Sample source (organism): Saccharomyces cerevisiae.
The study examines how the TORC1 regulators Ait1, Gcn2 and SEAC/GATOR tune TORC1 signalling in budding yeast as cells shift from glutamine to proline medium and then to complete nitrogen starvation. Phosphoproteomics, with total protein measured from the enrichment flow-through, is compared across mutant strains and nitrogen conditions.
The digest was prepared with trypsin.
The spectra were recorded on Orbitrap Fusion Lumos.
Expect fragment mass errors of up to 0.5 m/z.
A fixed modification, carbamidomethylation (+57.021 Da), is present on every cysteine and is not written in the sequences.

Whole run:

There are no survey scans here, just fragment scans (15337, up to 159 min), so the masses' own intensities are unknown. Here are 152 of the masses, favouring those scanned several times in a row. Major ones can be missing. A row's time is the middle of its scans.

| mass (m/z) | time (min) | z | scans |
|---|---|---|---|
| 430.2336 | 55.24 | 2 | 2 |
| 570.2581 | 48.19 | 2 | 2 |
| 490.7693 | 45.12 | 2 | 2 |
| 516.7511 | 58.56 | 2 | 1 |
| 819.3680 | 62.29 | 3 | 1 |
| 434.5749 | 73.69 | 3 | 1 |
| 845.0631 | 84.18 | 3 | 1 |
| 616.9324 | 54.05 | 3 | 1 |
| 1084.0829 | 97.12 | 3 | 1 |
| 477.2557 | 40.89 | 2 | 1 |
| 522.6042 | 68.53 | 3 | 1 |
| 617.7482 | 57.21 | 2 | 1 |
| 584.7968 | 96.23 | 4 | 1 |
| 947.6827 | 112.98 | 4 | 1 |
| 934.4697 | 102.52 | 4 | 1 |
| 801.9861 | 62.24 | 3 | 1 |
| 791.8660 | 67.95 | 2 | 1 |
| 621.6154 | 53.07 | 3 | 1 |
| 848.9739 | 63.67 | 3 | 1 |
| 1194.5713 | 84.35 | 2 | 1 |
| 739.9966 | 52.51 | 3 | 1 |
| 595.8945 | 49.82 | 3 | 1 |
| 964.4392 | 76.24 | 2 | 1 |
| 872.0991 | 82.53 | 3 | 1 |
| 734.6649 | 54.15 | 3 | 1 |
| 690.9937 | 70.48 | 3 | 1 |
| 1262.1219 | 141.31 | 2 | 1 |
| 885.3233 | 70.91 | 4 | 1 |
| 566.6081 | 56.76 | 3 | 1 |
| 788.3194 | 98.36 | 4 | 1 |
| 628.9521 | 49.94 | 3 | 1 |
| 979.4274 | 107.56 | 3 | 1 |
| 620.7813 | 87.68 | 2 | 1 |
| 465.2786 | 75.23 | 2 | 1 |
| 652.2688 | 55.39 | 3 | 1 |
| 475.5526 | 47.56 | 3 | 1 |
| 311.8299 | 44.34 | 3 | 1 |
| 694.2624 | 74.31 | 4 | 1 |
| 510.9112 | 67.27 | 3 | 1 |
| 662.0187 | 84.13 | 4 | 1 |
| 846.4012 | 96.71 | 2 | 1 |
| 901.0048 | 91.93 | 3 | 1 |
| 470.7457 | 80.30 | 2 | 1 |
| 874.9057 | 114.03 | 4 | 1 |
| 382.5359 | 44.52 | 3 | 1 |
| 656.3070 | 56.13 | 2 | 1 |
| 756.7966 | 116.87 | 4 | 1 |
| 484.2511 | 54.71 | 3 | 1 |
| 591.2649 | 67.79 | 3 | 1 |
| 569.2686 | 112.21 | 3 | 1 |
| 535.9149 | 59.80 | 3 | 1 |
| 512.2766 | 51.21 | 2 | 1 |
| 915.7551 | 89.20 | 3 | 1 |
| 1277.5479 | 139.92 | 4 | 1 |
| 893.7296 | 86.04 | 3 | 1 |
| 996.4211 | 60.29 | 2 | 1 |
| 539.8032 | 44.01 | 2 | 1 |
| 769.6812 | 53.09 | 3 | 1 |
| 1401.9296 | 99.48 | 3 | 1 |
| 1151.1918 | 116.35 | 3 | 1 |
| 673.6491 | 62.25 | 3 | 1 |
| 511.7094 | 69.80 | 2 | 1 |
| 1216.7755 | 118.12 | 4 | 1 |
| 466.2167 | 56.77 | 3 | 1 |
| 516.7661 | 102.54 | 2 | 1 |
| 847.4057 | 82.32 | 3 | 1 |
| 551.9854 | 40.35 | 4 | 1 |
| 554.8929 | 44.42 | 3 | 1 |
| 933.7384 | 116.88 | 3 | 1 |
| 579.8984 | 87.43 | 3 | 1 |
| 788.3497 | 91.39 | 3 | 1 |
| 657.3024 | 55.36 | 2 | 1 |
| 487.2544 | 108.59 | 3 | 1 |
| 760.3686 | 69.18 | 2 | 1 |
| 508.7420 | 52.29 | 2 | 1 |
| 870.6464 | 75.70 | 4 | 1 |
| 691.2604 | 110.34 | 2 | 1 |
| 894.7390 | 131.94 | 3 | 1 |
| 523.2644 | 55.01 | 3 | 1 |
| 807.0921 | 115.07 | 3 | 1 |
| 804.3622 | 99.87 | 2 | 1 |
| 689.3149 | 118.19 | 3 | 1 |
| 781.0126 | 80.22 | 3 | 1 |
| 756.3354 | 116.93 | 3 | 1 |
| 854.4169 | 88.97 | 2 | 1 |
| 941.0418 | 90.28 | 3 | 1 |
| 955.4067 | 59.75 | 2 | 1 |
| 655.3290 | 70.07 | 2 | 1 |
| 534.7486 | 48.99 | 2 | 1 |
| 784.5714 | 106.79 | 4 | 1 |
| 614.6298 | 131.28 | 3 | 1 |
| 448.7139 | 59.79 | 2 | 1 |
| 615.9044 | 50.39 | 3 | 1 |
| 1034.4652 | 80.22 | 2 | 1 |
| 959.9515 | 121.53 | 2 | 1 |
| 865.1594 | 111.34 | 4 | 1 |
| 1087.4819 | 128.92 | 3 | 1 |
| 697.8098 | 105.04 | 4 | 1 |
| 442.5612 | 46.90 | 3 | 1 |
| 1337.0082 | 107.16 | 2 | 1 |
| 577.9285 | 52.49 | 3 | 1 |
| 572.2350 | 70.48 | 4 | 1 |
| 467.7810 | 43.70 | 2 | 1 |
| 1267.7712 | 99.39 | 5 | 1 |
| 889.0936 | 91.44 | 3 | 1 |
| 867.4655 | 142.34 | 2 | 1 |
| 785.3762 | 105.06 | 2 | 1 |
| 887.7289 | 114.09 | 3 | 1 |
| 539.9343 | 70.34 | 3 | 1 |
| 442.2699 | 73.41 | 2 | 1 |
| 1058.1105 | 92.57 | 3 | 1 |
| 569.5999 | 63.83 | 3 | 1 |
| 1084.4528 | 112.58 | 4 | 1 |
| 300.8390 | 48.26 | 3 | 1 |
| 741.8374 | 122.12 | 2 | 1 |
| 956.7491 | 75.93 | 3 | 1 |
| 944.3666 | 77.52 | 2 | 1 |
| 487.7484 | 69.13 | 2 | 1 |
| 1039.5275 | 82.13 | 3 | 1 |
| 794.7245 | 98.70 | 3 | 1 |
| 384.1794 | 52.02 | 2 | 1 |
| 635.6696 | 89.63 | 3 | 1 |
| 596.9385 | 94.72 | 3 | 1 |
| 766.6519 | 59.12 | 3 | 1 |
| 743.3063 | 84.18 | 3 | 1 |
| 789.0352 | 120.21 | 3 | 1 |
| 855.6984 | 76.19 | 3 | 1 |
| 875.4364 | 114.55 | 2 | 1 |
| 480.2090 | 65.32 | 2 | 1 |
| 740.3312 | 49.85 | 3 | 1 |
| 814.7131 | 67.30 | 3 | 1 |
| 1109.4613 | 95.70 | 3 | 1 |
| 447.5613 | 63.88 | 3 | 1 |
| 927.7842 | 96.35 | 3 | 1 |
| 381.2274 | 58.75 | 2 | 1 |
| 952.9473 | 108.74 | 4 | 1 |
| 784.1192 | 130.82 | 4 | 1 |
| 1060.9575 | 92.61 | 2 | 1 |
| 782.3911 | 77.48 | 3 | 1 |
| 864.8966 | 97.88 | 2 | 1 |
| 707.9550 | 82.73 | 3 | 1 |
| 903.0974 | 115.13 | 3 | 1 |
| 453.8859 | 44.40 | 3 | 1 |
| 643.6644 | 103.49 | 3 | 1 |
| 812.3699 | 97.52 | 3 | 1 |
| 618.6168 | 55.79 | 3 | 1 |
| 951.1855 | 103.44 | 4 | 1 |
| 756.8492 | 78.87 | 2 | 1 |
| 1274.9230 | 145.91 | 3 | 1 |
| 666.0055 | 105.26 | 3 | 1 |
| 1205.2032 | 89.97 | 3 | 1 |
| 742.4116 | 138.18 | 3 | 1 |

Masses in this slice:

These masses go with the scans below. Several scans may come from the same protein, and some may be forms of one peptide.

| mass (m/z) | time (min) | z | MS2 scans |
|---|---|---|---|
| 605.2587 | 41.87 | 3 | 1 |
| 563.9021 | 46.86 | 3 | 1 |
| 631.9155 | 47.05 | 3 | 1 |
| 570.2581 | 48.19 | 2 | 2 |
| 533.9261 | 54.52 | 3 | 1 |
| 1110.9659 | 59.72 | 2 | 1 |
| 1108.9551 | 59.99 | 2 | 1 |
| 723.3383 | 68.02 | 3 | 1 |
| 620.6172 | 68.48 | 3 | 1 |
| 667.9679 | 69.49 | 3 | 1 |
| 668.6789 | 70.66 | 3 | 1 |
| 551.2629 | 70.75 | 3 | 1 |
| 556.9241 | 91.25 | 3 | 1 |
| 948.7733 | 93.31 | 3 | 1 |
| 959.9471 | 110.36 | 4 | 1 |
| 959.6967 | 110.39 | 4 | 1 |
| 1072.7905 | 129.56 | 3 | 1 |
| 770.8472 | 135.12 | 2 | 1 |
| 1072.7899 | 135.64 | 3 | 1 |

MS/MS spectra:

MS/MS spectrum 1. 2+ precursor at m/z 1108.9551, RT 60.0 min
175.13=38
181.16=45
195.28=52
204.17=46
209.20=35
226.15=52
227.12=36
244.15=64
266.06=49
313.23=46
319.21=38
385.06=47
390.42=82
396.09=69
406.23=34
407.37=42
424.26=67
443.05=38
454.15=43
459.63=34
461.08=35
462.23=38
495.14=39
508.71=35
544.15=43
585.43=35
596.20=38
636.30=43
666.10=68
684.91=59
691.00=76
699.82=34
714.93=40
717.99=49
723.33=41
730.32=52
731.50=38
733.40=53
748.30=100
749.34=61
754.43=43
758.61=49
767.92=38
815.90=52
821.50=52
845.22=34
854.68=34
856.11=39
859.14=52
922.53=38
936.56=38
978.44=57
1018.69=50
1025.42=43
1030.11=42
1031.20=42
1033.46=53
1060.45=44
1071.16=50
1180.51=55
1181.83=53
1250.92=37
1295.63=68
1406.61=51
Identified fragments:
175.13 → y1+ +R
319.21 → y3+ +GS
390.42 → y4+ +A
461.08 → y5+ +A
748.30 → y8+ +GET
978.44 → y10+ +DD
1180.51 → y12+ +SD
1295.63 → y13+ +D
244.15 → b2+ +QD
922.53 → b9+
226.15 → b2-H2O+
749.34 → y8+ isotope
Best match: QDGSAATYQDSDDDGETAAGSR - almost certain, 99%

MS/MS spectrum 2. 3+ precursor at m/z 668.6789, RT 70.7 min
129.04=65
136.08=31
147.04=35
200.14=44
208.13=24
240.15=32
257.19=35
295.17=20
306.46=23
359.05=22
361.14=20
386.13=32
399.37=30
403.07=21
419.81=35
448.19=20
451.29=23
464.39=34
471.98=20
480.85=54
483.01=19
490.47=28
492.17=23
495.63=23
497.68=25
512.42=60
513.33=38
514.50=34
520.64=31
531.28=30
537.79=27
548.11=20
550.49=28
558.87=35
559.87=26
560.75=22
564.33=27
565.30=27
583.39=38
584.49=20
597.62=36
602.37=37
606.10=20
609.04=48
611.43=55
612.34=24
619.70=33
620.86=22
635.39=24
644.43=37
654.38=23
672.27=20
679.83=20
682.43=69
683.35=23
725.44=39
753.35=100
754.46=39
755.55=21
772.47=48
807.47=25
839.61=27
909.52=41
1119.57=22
Identified fragments:
147.04 → y1+ +K
531.28 → y4+ +QQQ
644.43 → y5+ +L
772.47 → y6+ +Q
136.08 → b2++ +RN
399.37 → b3+ +Q
200.14 → b3++
512.42 → b4+ +L
611.43 → b5+ +V
306.46 → b5++
682.43 → b6+ +A
753.35 → b7+ +A
909.52 → b9-H3PO4+
612.34 → b5+ isotope
683.35 → b6+ isotope
754.46 → b7+ isotope
Best match: RNQLVAASS[+79.9663]PQQLQQQK - more likely than not, 70% or RNQLVAAS[+79.9663]SPQQLQQQK - less likely, 25%
The site of the modification is ambiguous.

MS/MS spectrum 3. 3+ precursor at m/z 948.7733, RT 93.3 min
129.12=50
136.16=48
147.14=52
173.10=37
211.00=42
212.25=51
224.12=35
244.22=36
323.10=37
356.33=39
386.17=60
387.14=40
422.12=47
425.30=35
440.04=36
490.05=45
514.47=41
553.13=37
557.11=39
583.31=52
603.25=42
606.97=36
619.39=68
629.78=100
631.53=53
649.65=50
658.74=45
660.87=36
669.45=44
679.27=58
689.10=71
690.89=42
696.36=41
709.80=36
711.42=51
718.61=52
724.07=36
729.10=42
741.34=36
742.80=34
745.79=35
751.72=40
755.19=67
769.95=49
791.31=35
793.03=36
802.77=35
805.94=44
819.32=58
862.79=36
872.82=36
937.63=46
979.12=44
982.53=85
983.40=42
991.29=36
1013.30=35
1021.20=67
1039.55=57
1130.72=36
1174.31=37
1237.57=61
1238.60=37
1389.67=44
Identified fragments:
718.61 → y6+
819.32 → y7+ +T
982.53 → y8+ +Y
1039.55 → y9+ +G
1237.57 → y11+ +PT
862.79 → y16++
386.17 → b4+
741.34 → b9+
136.16 → imm(Y)
983.40 → y8+ isotope
1238.60 → y11+ isotope
Best match: LNSAAAAAAAAAS[+79.9663]PSNSTPTGYTAEQQSR - about even, 50% or LNSAAAAAAAAASPSNST[+79.9663]PTGYTAEQQSR - less likely, 20% or LNS[+79.9663]AAAAAAAAASPSNSTPTGYTAEQQSR - less likely, 5% or LNSAAAAAAAAASPS[+79.9663]NSTPTGYTAEQQSR - less likely, 5% or anything else - less likely, 20%
The site of the modification is ambiguous.

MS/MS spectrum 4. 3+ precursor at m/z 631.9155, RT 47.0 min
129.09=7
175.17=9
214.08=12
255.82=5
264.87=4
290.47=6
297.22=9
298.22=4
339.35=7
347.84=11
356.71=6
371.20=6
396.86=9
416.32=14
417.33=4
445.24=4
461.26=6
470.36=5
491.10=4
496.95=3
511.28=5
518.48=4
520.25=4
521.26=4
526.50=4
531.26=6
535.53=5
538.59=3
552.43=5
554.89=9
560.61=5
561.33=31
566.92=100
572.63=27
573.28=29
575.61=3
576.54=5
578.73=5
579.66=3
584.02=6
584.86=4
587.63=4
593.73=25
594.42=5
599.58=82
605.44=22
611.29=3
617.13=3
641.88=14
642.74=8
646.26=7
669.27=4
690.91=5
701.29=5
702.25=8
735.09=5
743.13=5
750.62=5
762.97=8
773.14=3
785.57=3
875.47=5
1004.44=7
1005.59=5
Identified fragments:
175.17 → y1+ +R
416.32 → y3+ +LQ
531.26 → y4+ +D
646.26 → y5+ +D
875.47 → y7+ +ND
1004.44 → y8+ +E
561.33 → y13+++
214.08 → b2+ +RG
566.92 → b9++
701.29 → y12-H3PO4++
297.22 → b3-H3PO4+
255.82 → b5-H3PO4++
339.35 → b6-H3PO4++
396.86 → b7-H3PO4++
461.26 → b8-H3PO4++
690.91 → b12-H3PO4++
129.09 → a1+
599.58 → precursor-H3PO4+++
417.33 → y3+ isotope
1005.59 → y8+ isotope
Best match: RGT[+79.9663]GRS[+79.9663]DENDDDLQR - almost certain, 99%

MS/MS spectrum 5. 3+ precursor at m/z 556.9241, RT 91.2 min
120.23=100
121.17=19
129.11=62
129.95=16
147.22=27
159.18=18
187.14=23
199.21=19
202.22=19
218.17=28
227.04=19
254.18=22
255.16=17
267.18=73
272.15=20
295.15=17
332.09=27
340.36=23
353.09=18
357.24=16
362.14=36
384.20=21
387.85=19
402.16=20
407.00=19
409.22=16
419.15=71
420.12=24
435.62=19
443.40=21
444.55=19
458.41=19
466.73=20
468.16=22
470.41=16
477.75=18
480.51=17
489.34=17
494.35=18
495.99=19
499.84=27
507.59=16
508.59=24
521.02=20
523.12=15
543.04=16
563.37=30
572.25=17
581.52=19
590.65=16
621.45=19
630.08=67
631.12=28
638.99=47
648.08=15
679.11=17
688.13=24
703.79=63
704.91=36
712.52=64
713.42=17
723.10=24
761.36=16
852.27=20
Identified fragments:
147.22 → y1+ +K
218.17 → y2+ +A
332.09 → y3+ +N
630.08 → y11++
761.36 → y13++ +FD
295.15 → b2+ +FF
129.11 → y1-H2O+
402.16 → y4-NH3+
638.99 → y12-H3PO4++
267.18 → a2+
419.15 → y4+ or b7++
712.52 → y13-H3PO4++ or b13-H3PO4++
120.23 → imm(F)
Best match: FFDRPSSS[+79.9663]FVSNAK - less likely, 35% or FFDRPSS[+79.9663]SFVSNAK - less likely, 25% or FFDRPS[+79.9663]SSFVSNAK - less likely, 25%
The site of the modification is ambiguous.

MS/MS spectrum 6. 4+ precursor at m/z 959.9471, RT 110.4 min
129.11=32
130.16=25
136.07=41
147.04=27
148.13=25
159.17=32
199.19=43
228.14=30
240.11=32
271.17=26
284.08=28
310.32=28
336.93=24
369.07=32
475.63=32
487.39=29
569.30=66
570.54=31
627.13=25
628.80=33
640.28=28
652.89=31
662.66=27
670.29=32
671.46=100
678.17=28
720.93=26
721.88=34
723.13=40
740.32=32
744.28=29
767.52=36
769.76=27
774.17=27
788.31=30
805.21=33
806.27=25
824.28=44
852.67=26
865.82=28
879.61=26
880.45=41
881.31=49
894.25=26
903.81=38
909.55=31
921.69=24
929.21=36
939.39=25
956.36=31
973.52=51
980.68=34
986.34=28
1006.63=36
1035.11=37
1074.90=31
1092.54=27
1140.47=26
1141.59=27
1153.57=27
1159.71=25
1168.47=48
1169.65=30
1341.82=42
Identified fragments:
147.04 → y1+ +K
973.52 → y9+
487.39 → y9++
1140.47 → y10+ +S[+79.9663]
1092.54 → y20++
228.14 → b4++
569.30 → b5+ +D
670.29 → b6+ +T
767.52 → b7+ +P
880.45 → b8+ +I
1168.47 → b11+ +SSN
678.17 → b12++ +W
129.11 → a1+ or y1-H2O+
159.17 → imm(W)
1169.65 → b11+ isotope
Best match: RPLSDTPISSNWNSPGITEENTPSDS[+79.9663]PENSATNLK via the M+1 peak - about even, 60% or RPLSDTPISSNWNSPGITEENTPSDSPENS[+79.9663]ATNLK via the M+1 peak - less likely, 10% or RPLSDTPISSNWNSPGITEENTPSDSPENSAT[+79.9663]NLK via the M+1 peak - less likely, 5% or anything else - less likely, 25%
The site of the modification is ambiguous.

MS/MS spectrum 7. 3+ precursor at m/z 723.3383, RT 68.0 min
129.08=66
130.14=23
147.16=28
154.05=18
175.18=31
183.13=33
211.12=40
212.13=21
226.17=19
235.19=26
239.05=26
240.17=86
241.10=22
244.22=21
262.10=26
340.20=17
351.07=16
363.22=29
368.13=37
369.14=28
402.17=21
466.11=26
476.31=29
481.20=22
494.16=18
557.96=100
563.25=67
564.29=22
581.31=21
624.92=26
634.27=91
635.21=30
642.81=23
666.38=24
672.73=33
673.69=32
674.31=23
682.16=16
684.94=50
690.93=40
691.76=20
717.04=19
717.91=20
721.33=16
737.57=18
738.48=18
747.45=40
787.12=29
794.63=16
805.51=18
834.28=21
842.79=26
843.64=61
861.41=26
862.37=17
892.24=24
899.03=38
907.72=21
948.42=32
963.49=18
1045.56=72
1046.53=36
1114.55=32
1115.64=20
Identified fragments:
147.16 → y1+ +K
262.10 → y2+ +D
363.22 → y3+ +T
494.16 → y4+ +M
666.38 → y11++
787.12 → y13++ +IQ
843.64 → y14++ +L
892.24 → y15++ +P
244.22 → y2-H2O+
563.25 → y5-H3PO4+
963.49 → y9-H3PO4+
794.63 → y14-H3PO4++
907.72 → y16-H3PO4++
239.05 → b2-H2O+
368.13 → b3-H2O+
466.11 → b4-NH3+
129.08 → y1-H2O+ or b2++
476.31 → y4-H2O+ or b8++
690.93 → precursor-H3PO4+++
564.29 → y5-H3PO4+ isotope
Best match: QQEPLIQNRTGNQS[+79.9663]MTDK - more likely than not, 80% or QQEPLIQNRT[+79.9663]GNQSMTDK - less likely, 20%
The site of the modification is ambiguous.

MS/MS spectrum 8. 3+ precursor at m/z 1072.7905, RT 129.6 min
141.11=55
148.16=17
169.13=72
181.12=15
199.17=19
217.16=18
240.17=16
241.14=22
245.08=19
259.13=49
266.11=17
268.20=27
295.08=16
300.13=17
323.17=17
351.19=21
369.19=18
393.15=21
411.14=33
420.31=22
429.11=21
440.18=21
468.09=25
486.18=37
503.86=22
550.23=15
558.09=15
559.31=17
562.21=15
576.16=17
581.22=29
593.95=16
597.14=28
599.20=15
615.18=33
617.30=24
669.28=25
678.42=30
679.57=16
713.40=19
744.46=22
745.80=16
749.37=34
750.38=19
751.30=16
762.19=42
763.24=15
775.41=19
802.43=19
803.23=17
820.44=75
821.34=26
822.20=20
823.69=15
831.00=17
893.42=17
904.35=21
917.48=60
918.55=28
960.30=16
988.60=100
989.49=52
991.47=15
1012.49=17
Identified fragments:
148.16 → y1+ +E
991.47 → y8+
169.13 → b2+ +AP
266.11 → b3+ +P
749.37 → b7+
917.48 → b9+ +PA
988.60 → b10+ +A
593.95 → b12++ +PT
831.00 → b17++
904.35 → b18++ +M[+15.9949]
576.16 → y5-H3PO4+
762.19 → y7-H3PO4+
893.42 → y8-H3PO4+
141.11 → a2+
750.38 → b7+ isotope
763.24 → y7-H3PO4+ isotope
918.55 → b9+ isotope
989.49 → b10+ isotope
Best match: APPPKEEPAAPTSTATNM[+15.9949]FSALMGES[+79.9663]DDEE - more likely than not, 70% or APPPKEEPAAPTSTATNM[+15.9949]FS[+79.9663]ALMGESDDEE - less likely, 10% or anything else - less likely, 20%
The site of the modification is ambiguous.

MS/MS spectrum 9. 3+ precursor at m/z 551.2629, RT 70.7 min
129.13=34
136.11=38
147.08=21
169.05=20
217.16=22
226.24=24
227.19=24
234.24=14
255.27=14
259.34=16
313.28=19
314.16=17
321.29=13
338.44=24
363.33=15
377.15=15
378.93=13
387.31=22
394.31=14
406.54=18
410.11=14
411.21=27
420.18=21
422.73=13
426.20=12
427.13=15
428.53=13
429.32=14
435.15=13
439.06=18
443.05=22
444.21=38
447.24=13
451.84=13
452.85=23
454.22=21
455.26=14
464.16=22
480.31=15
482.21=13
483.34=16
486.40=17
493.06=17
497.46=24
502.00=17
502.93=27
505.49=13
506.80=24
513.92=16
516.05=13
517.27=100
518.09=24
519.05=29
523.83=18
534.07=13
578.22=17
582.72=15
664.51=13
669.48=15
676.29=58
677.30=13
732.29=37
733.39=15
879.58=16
Identified fragments:
420.18 → y4+
517.27 → y5+ +P
732.29 → y7+ +SQ
411.21 → b3+ +SRS[+79.9663]
676.29 → b6+ +PPA
387.31 → b7++ +P
518.09 → y5+ isotope
677.30 → b6+ isotope
733.39 → y7+ isotope
Best match: SRS[+79.9663]PPAPFSQPSTGR - more likely than not, 75% or S[+79.9663]RSPPAPFSQPSTGR - less likely, 20%
The site of the modification is ambiguous.

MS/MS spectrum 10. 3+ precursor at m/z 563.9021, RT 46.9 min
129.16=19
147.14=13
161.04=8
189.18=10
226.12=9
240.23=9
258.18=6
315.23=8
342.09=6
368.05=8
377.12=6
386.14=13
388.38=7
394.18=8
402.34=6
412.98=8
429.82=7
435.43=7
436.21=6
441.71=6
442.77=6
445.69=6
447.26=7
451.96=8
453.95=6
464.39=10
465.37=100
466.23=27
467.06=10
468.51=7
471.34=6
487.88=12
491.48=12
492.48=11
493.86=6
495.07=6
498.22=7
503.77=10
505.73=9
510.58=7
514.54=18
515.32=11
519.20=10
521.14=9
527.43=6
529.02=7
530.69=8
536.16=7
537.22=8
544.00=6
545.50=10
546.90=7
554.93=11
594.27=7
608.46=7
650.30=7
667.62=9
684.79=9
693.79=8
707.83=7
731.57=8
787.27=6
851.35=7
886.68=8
Identified fragments:
147.14 → y1+ +K
650.30 → y6+
787.27 → y7+ +H
394.18 → y7++
429.82 → y8++ +A
189.18 → b2+ +TS
537.22 → b5+ +SFN
129.16 → y1-H2O+
471.34 → y9-H3PO4++
519.20 → b5-H2O+
536.16 → b10-H3PO4++
161.04 → a2+
521.14 → y5+ or b9++
Best match: TSSFNNT[+79.9663]AHETGSEK - more likely than not, 65% or TSS[+79.9663]FNNTAHETGSEK - less likely, 20% or T[+79.9663]SSFNNTAHETGSEK - less likely, 5%
The site of the modification is ambiguous.

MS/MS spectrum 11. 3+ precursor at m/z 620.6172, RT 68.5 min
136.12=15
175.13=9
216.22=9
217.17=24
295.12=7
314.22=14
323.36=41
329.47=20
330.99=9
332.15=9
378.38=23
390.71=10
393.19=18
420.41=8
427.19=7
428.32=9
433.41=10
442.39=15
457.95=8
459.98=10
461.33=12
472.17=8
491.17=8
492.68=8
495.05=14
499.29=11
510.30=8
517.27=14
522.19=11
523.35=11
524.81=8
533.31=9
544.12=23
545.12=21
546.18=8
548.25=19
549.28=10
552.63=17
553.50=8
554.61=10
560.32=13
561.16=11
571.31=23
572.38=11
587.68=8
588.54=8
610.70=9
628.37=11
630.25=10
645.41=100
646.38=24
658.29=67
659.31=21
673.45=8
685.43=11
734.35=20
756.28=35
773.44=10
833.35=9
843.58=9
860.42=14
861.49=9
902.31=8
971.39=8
Identified fragments:
461.33 → y4+
548.25 → y5+ +S
645.41 → y6+ +P
323.36 → y6++
773.44 → y7+ +Q
860.42 → y8+ +S
685.43 → y13++
491.17 → b3+ +S[+79.9663]RS[+79.9663]
756.28 → b6+ +PPA
427.19 → b7++ +P
393.19 → b3-H3PO4+
658.29 → b6-H3PO4+
902.31 → b8-H3PO4+
646.38 → y6+ isotope
659.31 → b6-H3PO4+ isotope
861.49 → y8+ isotope
Best match: S[+79.9663]RS[+79.9663]PPAPFSQPSTGRK - almost certain, 99%

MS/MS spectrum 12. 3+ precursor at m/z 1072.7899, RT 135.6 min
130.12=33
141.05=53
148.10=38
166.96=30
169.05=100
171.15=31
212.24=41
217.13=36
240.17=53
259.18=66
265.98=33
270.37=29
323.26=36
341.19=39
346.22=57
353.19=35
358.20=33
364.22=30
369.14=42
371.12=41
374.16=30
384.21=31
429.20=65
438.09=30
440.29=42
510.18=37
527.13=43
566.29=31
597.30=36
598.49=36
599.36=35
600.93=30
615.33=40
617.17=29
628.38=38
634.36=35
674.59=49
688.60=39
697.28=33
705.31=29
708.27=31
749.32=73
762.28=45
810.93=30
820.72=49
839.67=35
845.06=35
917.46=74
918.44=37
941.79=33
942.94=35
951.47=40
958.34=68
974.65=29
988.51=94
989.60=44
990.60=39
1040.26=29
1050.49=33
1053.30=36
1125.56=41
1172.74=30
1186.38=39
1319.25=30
Identified fragments:
148.10 → y1+ +E
169.05 → b2+ +AP
749.32 → b7+
917.46 → b9+ +PA
988.51 → b10+ +A
1053.30 → b20++
374.16 → y3-H2O+
705.31 → y6-H2O+
628.38 → b13-H3PO4++
141.05 → a2+
918.44 → b9+ isotope
989.60 → b10+ isotope
Best match: APPPKEEPAAPTS[+79.9663]TATNMFSALM[+15.9949]GESDDEE - less likely, 25% or APPPKEEPAAPTSTATNMFSALM[+15.9949]GES[+79.9663]DDEE - less likely, 25% or APPPKEEPAAPTSTATNMFS[+79.9663]ALM[+15.9949]GESDDEE - less likely, 10% or APPPKEEPAAPT[+79.9663]STATNMFSALM[+15.9949]GESDDEE - less likely, 10% or anything else - less likely, 30%
The site of the modification is ambiguous.

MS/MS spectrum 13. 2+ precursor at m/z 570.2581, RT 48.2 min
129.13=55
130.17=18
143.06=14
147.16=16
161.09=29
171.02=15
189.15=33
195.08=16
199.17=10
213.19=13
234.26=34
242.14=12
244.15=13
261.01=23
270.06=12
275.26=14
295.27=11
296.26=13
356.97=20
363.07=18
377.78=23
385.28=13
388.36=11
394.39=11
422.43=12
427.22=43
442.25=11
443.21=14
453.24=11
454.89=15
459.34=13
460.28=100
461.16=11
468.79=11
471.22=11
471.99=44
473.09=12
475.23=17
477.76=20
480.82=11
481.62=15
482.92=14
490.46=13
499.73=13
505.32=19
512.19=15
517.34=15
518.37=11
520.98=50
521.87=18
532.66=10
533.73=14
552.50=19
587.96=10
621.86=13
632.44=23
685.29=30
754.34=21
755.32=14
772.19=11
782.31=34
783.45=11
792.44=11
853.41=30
Identified fragments:
147.16 → y1+ +K
234.26 → y2+ +S
363.07 → y3+ +E
460.28 → y4+ +P
685.29 → y6+ +PQ
189.15 → b2+ +ST
129.13 → y1-H2O+
442.25 → y4-H2O+
443.21 → y4-NH3+
754.34 → y7-H3PO4+
853.41 → y8-H3PO4+
171.02 → b2-H2O+
270.06 → b3-H2O+
161.09 → a2+
520.98 → precursor-H3PO4++
461.16 → y4+ isotope
Best match: STVS[+79.9663]PQPESK - almost certain, 99%

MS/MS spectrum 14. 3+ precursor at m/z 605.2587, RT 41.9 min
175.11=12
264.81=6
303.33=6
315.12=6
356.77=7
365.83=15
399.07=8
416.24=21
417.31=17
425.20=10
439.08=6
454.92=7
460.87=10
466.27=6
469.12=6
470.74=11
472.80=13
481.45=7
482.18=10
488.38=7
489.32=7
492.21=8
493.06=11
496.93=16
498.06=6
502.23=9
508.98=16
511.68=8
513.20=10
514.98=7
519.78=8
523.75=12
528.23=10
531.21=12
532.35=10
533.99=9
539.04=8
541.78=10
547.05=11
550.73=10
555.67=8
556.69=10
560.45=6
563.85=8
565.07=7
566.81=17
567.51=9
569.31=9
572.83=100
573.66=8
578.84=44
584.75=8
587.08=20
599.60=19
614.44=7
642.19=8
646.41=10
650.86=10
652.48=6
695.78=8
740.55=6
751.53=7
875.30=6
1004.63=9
Compared with scan 4, the neutral mass is about 79.97 Da lighter. Shared peaks include that scan's y1+, y3+, y4+, y5+ and y7+.
Identified fragments:
175.11 → y1+ +R
303.33 → y2+ +Q
416.24 → y3+ +L
531.21 → y4+ +D
646.41 → y5+ +D
875.30 → y7+ +ND
560.45 → y9++ +DE
315.12 → b3+ +RGT
528.23 → b5+ +GR
584.75 → b10++
642.19 → b11++ +D
513.20 → y4-H2O+
356.77 → b7-H3PO4++
650.86 → b12-H3PO4++
572.83 → precursor-H3PO4+++
599.60 → precursor-H2O+++
Best match: RGTGRS[+79.9663]DENDDDLQR - highly likely, 85% or RGT[+79.9663]GRSDENDDDLQR - less likely, 10%
The site of the modification is ambiguous.

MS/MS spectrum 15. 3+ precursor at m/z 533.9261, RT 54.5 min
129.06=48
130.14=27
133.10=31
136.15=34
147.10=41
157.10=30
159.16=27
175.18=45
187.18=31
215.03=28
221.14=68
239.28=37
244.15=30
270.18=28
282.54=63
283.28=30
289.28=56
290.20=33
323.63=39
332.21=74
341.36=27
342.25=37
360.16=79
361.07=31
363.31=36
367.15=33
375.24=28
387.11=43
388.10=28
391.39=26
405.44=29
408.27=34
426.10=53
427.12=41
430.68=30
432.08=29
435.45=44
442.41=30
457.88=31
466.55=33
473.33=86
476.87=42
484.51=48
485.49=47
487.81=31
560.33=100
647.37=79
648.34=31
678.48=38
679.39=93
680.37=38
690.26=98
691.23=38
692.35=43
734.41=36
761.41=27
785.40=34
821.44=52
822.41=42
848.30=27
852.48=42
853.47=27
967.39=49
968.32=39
Identified fragments:
175.18 → y1+ +R
289.28 → y2+ +N
360.16 → y3+ +A
473.33 → y4+ +L
560.33 → y5+ +S
647.37 → y6+ +S
734.41 → y7+ +S
821.44 → y8+ +S
270.18 → b2+ +LR
157.10 → y1-H2O+
342.25 → y3-H2O+
761.41 → b7-H2O+
341.36 → b7-H3PO4++
848.30 → b8-H2O+
648.34 → y6+ isotope
Best match: LRSS[+79.9663]PSASSSSLANR - more likely than not, 75% or LRS[+79.9663]SPSASSSSLANR - less likely, 20%
The site of the modification is ambiguous.

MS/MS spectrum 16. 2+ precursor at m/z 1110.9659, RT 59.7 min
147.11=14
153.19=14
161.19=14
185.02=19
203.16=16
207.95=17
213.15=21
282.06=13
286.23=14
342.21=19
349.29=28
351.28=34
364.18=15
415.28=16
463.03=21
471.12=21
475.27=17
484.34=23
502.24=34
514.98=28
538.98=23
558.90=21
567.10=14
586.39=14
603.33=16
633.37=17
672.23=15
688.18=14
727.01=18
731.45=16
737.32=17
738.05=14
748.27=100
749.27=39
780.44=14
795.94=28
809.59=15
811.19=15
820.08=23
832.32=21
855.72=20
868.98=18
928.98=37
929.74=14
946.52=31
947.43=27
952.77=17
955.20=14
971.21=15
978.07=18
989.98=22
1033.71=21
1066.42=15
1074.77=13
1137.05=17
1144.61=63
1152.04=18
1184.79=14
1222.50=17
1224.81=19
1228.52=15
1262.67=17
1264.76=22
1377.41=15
Identified fragments:
147.11 → y1+ +K
349.29 → y3+ +DS
463.03 → y4+ +N
748.27 → y7+ +PST
946.52 → y9+ +PT
1144.61 → y11+ +PT
952.77 → y18++
809.59 → b8+
633.37 → y6-H2O+
731.45 → y7-NH3+
213.15 → b2-H2O+
415.28 → b4-H2O+
502.24 → b5-H2O+
603.33 → b6-H2O+
203.16 → a2+
749.27 → y7+ isotope
Best match: ETSDSTSTST[+79.9663]PTPTPSTNDSK - less likely, 20% or ETSDS[+79.9663]TSTSTPTPTPSTNDSK - less likely, 15% or ETS[+79.9663]DSTSTSTPTPTPSTNDSK - less likely, 10% or ETSDSTSTS[+79.9663]TPTPTPSTNDSK - less likely, 10% or anything else - about even, 45%
The site of the modification is ambiguous.

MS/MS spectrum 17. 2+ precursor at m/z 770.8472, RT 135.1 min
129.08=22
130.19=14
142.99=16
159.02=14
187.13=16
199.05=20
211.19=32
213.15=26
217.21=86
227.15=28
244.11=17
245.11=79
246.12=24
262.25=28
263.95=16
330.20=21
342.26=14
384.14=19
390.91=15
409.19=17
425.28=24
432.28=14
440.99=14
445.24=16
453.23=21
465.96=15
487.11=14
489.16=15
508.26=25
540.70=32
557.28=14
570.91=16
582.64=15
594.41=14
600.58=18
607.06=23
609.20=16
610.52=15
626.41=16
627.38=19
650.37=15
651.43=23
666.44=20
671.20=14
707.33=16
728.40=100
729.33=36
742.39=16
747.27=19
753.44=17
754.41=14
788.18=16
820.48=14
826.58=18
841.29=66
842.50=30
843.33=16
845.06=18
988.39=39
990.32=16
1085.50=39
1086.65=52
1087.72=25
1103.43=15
Identified fragments:
262.25 → y2+ +SR
425.28 → y3+ +Y
826.58 → y6+ +GYT[+79.9663]
1086.65 → y8+ +FI
245.11 → b2+ +ED
244.11 → y2-H2O+
508.26 → y4-H3PO4+
728.40 → y6-H3PO4+
841.29 → y7-H3PO4+
988.39 → y8-H3PO4+
1085.50 → y9-H3PO4+
227.15 → b2-H2O+
217.21 → a2+
330.20 → a3+
729.33 → y6-H3PO4+ isotope
1087.72 → y8+ isotope
Best match: EDLPFIGYT[+79.9663]YSR - more likely than not, 75% or EDLPFIGYTYS[+79.9663]R - less likely, 20%
The site of the modification is ambiguous.

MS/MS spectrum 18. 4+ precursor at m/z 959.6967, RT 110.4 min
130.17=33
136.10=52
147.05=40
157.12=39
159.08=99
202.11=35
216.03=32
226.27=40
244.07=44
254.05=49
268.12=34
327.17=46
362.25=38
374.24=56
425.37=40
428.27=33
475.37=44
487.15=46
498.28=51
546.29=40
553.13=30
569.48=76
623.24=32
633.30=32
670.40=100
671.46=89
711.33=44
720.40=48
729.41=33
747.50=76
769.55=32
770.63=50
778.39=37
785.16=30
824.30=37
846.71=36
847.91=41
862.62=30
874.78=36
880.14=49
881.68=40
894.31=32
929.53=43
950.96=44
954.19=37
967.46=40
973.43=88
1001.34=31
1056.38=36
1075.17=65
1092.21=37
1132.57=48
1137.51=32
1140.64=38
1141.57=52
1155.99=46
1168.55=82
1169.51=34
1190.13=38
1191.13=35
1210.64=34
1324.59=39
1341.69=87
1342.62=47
Identified fragments:
147.05 → y1+ +K
374.24 → y3+ +NL
475.37 → y4+ +T
546.29 → y5+ +A
633.30 → y6+ +S
747.50 → y7+ +N
973.43 → y9+ +PE
1140.64 → y10+ +S[+79.9663]
254.05 → b2+ +RP
569.48 → b5+ +LSD
670.40 → b6+ +T
967.46 → b9+ +PIS
1168.55 → b11+ +SN
778.39 → b14++ +WNS
1341.69 → y13-H3PO4+
226.27 → a2+
159.08 → imm(W)
1169.51 → b11+ isotope
Best match: RPLSDTPISSNWNSPGITEENTPSDS[+79.9663]PENSATNLK - more likely than not, 80% or RPLSDTPISSNWNSPGITEENTPS[+79.9663]DSPENSATNLK - less likely, 10%
The site of the modification is ambiguous.

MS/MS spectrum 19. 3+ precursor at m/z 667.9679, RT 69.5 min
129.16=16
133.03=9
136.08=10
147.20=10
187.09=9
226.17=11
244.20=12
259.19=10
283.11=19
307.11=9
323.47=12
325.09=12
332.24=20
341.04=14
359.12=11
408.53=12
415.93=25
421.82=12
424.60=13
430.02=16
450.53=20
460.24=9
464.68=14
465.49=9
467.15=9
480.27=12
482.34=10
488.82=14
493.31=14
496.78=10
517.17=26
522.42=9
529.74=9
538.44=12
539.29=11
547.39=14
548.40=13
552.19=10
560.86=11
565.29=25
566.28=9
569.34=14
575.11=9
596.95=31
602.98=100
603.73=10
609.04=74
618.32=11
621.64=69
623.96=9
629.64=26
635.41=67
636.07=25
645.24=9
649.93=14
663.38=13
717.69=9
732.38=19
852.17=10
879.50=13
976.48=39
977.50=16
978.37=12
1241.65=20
Identified fragments:
517.17 → y5+
259.19 → y5++
645.24 → y6+ +Q
732.38 → y7+ +S
879.50 → y8+ +F
976.48 → y9+ +P
488.82 → y9++
1241.65 → y12+ +PPA
621.64 → y12++
136.08 → b2++ +NR
636.07 → b10++
663.38 → b5-H3PO4+
332.24 → b5-H3PO4++
464.68 → b8-H3PO4++
635.41 → precursor-H3PO4+++
977.50 → y9+ isotope
Best match: NRS[+79.9663]RS[+79.9663]PPAPFSQPSTGR - almost certain, 99%

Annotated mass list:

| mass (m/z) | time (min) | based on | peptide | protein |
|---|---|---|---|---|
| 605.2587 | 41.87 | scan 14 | RGTGRS[+79.9663]DENDDDLQR (site uncertain) | ENT1 |
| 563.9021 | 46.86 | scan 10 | TSSFNNT[+79.9663]AHETGSEK (site uncertain) | IRA2 |
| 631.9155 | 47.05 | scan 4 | RGT[+79.9663]GRS[+79.9663]DENDDDLQR | ENT1 |
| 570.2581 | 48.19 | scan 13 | STVS[+79.9663]PQPESK | TIF4631 |
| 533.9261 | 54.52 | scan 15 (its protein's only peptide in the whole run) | LRSS[+79.9663]PSASSSSLANR (site uncertain) | MRL1 (rests on one peptide) |
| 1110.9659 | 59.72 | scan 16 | ETSDSTSTST[+79.9663]PTPTPSTNDSK (only a guess) | TIF4631, if the peptide is right |
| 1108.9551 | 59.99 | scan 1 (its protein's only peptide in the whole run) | QDGSAATYQDSDDDGETAAGSR | YIH1 (rests on one peptide) |
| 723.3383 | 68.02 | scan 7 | QQEPLIQNRTGNQS[+79.9663]MTDK (site uncertain) | ENT1 |
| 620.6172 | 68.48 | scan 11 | S[+79.9663]RS[+79.9663]PPAPFSQPSTGRK | NRD1 |
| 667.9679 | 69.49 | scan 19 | NRS[+79.9663]RS[+79.9663]PPAPFSQPSTGR | NRD1 |
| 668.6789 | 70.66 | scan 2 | RNQLVAASS[+79.9663]PQQLQQQK (site uncertain) | ENT1 |
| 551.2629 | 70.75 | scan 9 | SRS[+79.9663]PPAPFSQPSTGR (site uncertain) | NRD1 |
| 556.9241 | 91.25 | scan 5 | FFDRPSSS[+79.9663]FVSNAK (site uncertain) | WHI2 |
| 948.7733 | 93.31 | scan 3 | LNSAAAAAAAAAS[+79.9663]PSNSTPTGYTAEQQSR (site uncertain) | IRA2 |
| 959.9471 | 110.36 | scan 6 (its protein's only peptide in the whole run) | RPLSDTPISSNWNSPGITEENTPSDS[+79.9663]PENSATNLK via the M+1 peak (uncertain) | PFK26, if the peptide is right (rests on one peptide) |
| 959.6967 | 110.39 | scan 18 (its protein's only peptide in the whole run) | RPLSDTPISSNWNSPGITEENTPSDS[+79.9663]PENSATNLK (site uncertain) | PFK26 (rests on one peptide) |
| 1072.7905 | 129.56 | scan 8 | APPPKEEPAAPTSTATNM[+15.9949]FSALMGES[+79.9663]DDEE (uncertain) | TIF4631, if the peptide is right |
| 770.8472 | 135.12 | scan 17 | EDLPFIGYT[+79.9663]YSR (site uncertain) | CBK1 |
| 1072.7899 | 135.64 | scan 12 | APPPKEEPAAPTS[+79.9663]TATNMFSALM[+15.9949]GESDDEE (only a guess) | TIF4631, if the peptide is right |

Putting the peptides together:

- Scans 2, 4, 7 and 14: 3 peptides of Epsin-1 (ENT1, Q12518). These scans cover residues 158-172 and 320-354 of its 454 residues.
- Scans 3 and 10: 2 peptides of Inhibitory regulator protein IRA2 (IRA2, P19158). These scans cover residues 517-545 and 629-643 of its 3079 residues.
- Scans 9, 11 and 19: 3 peptides of Protein NRD1 (NRD1, P53617). These scans cover residues 261-278 of its 575 residues.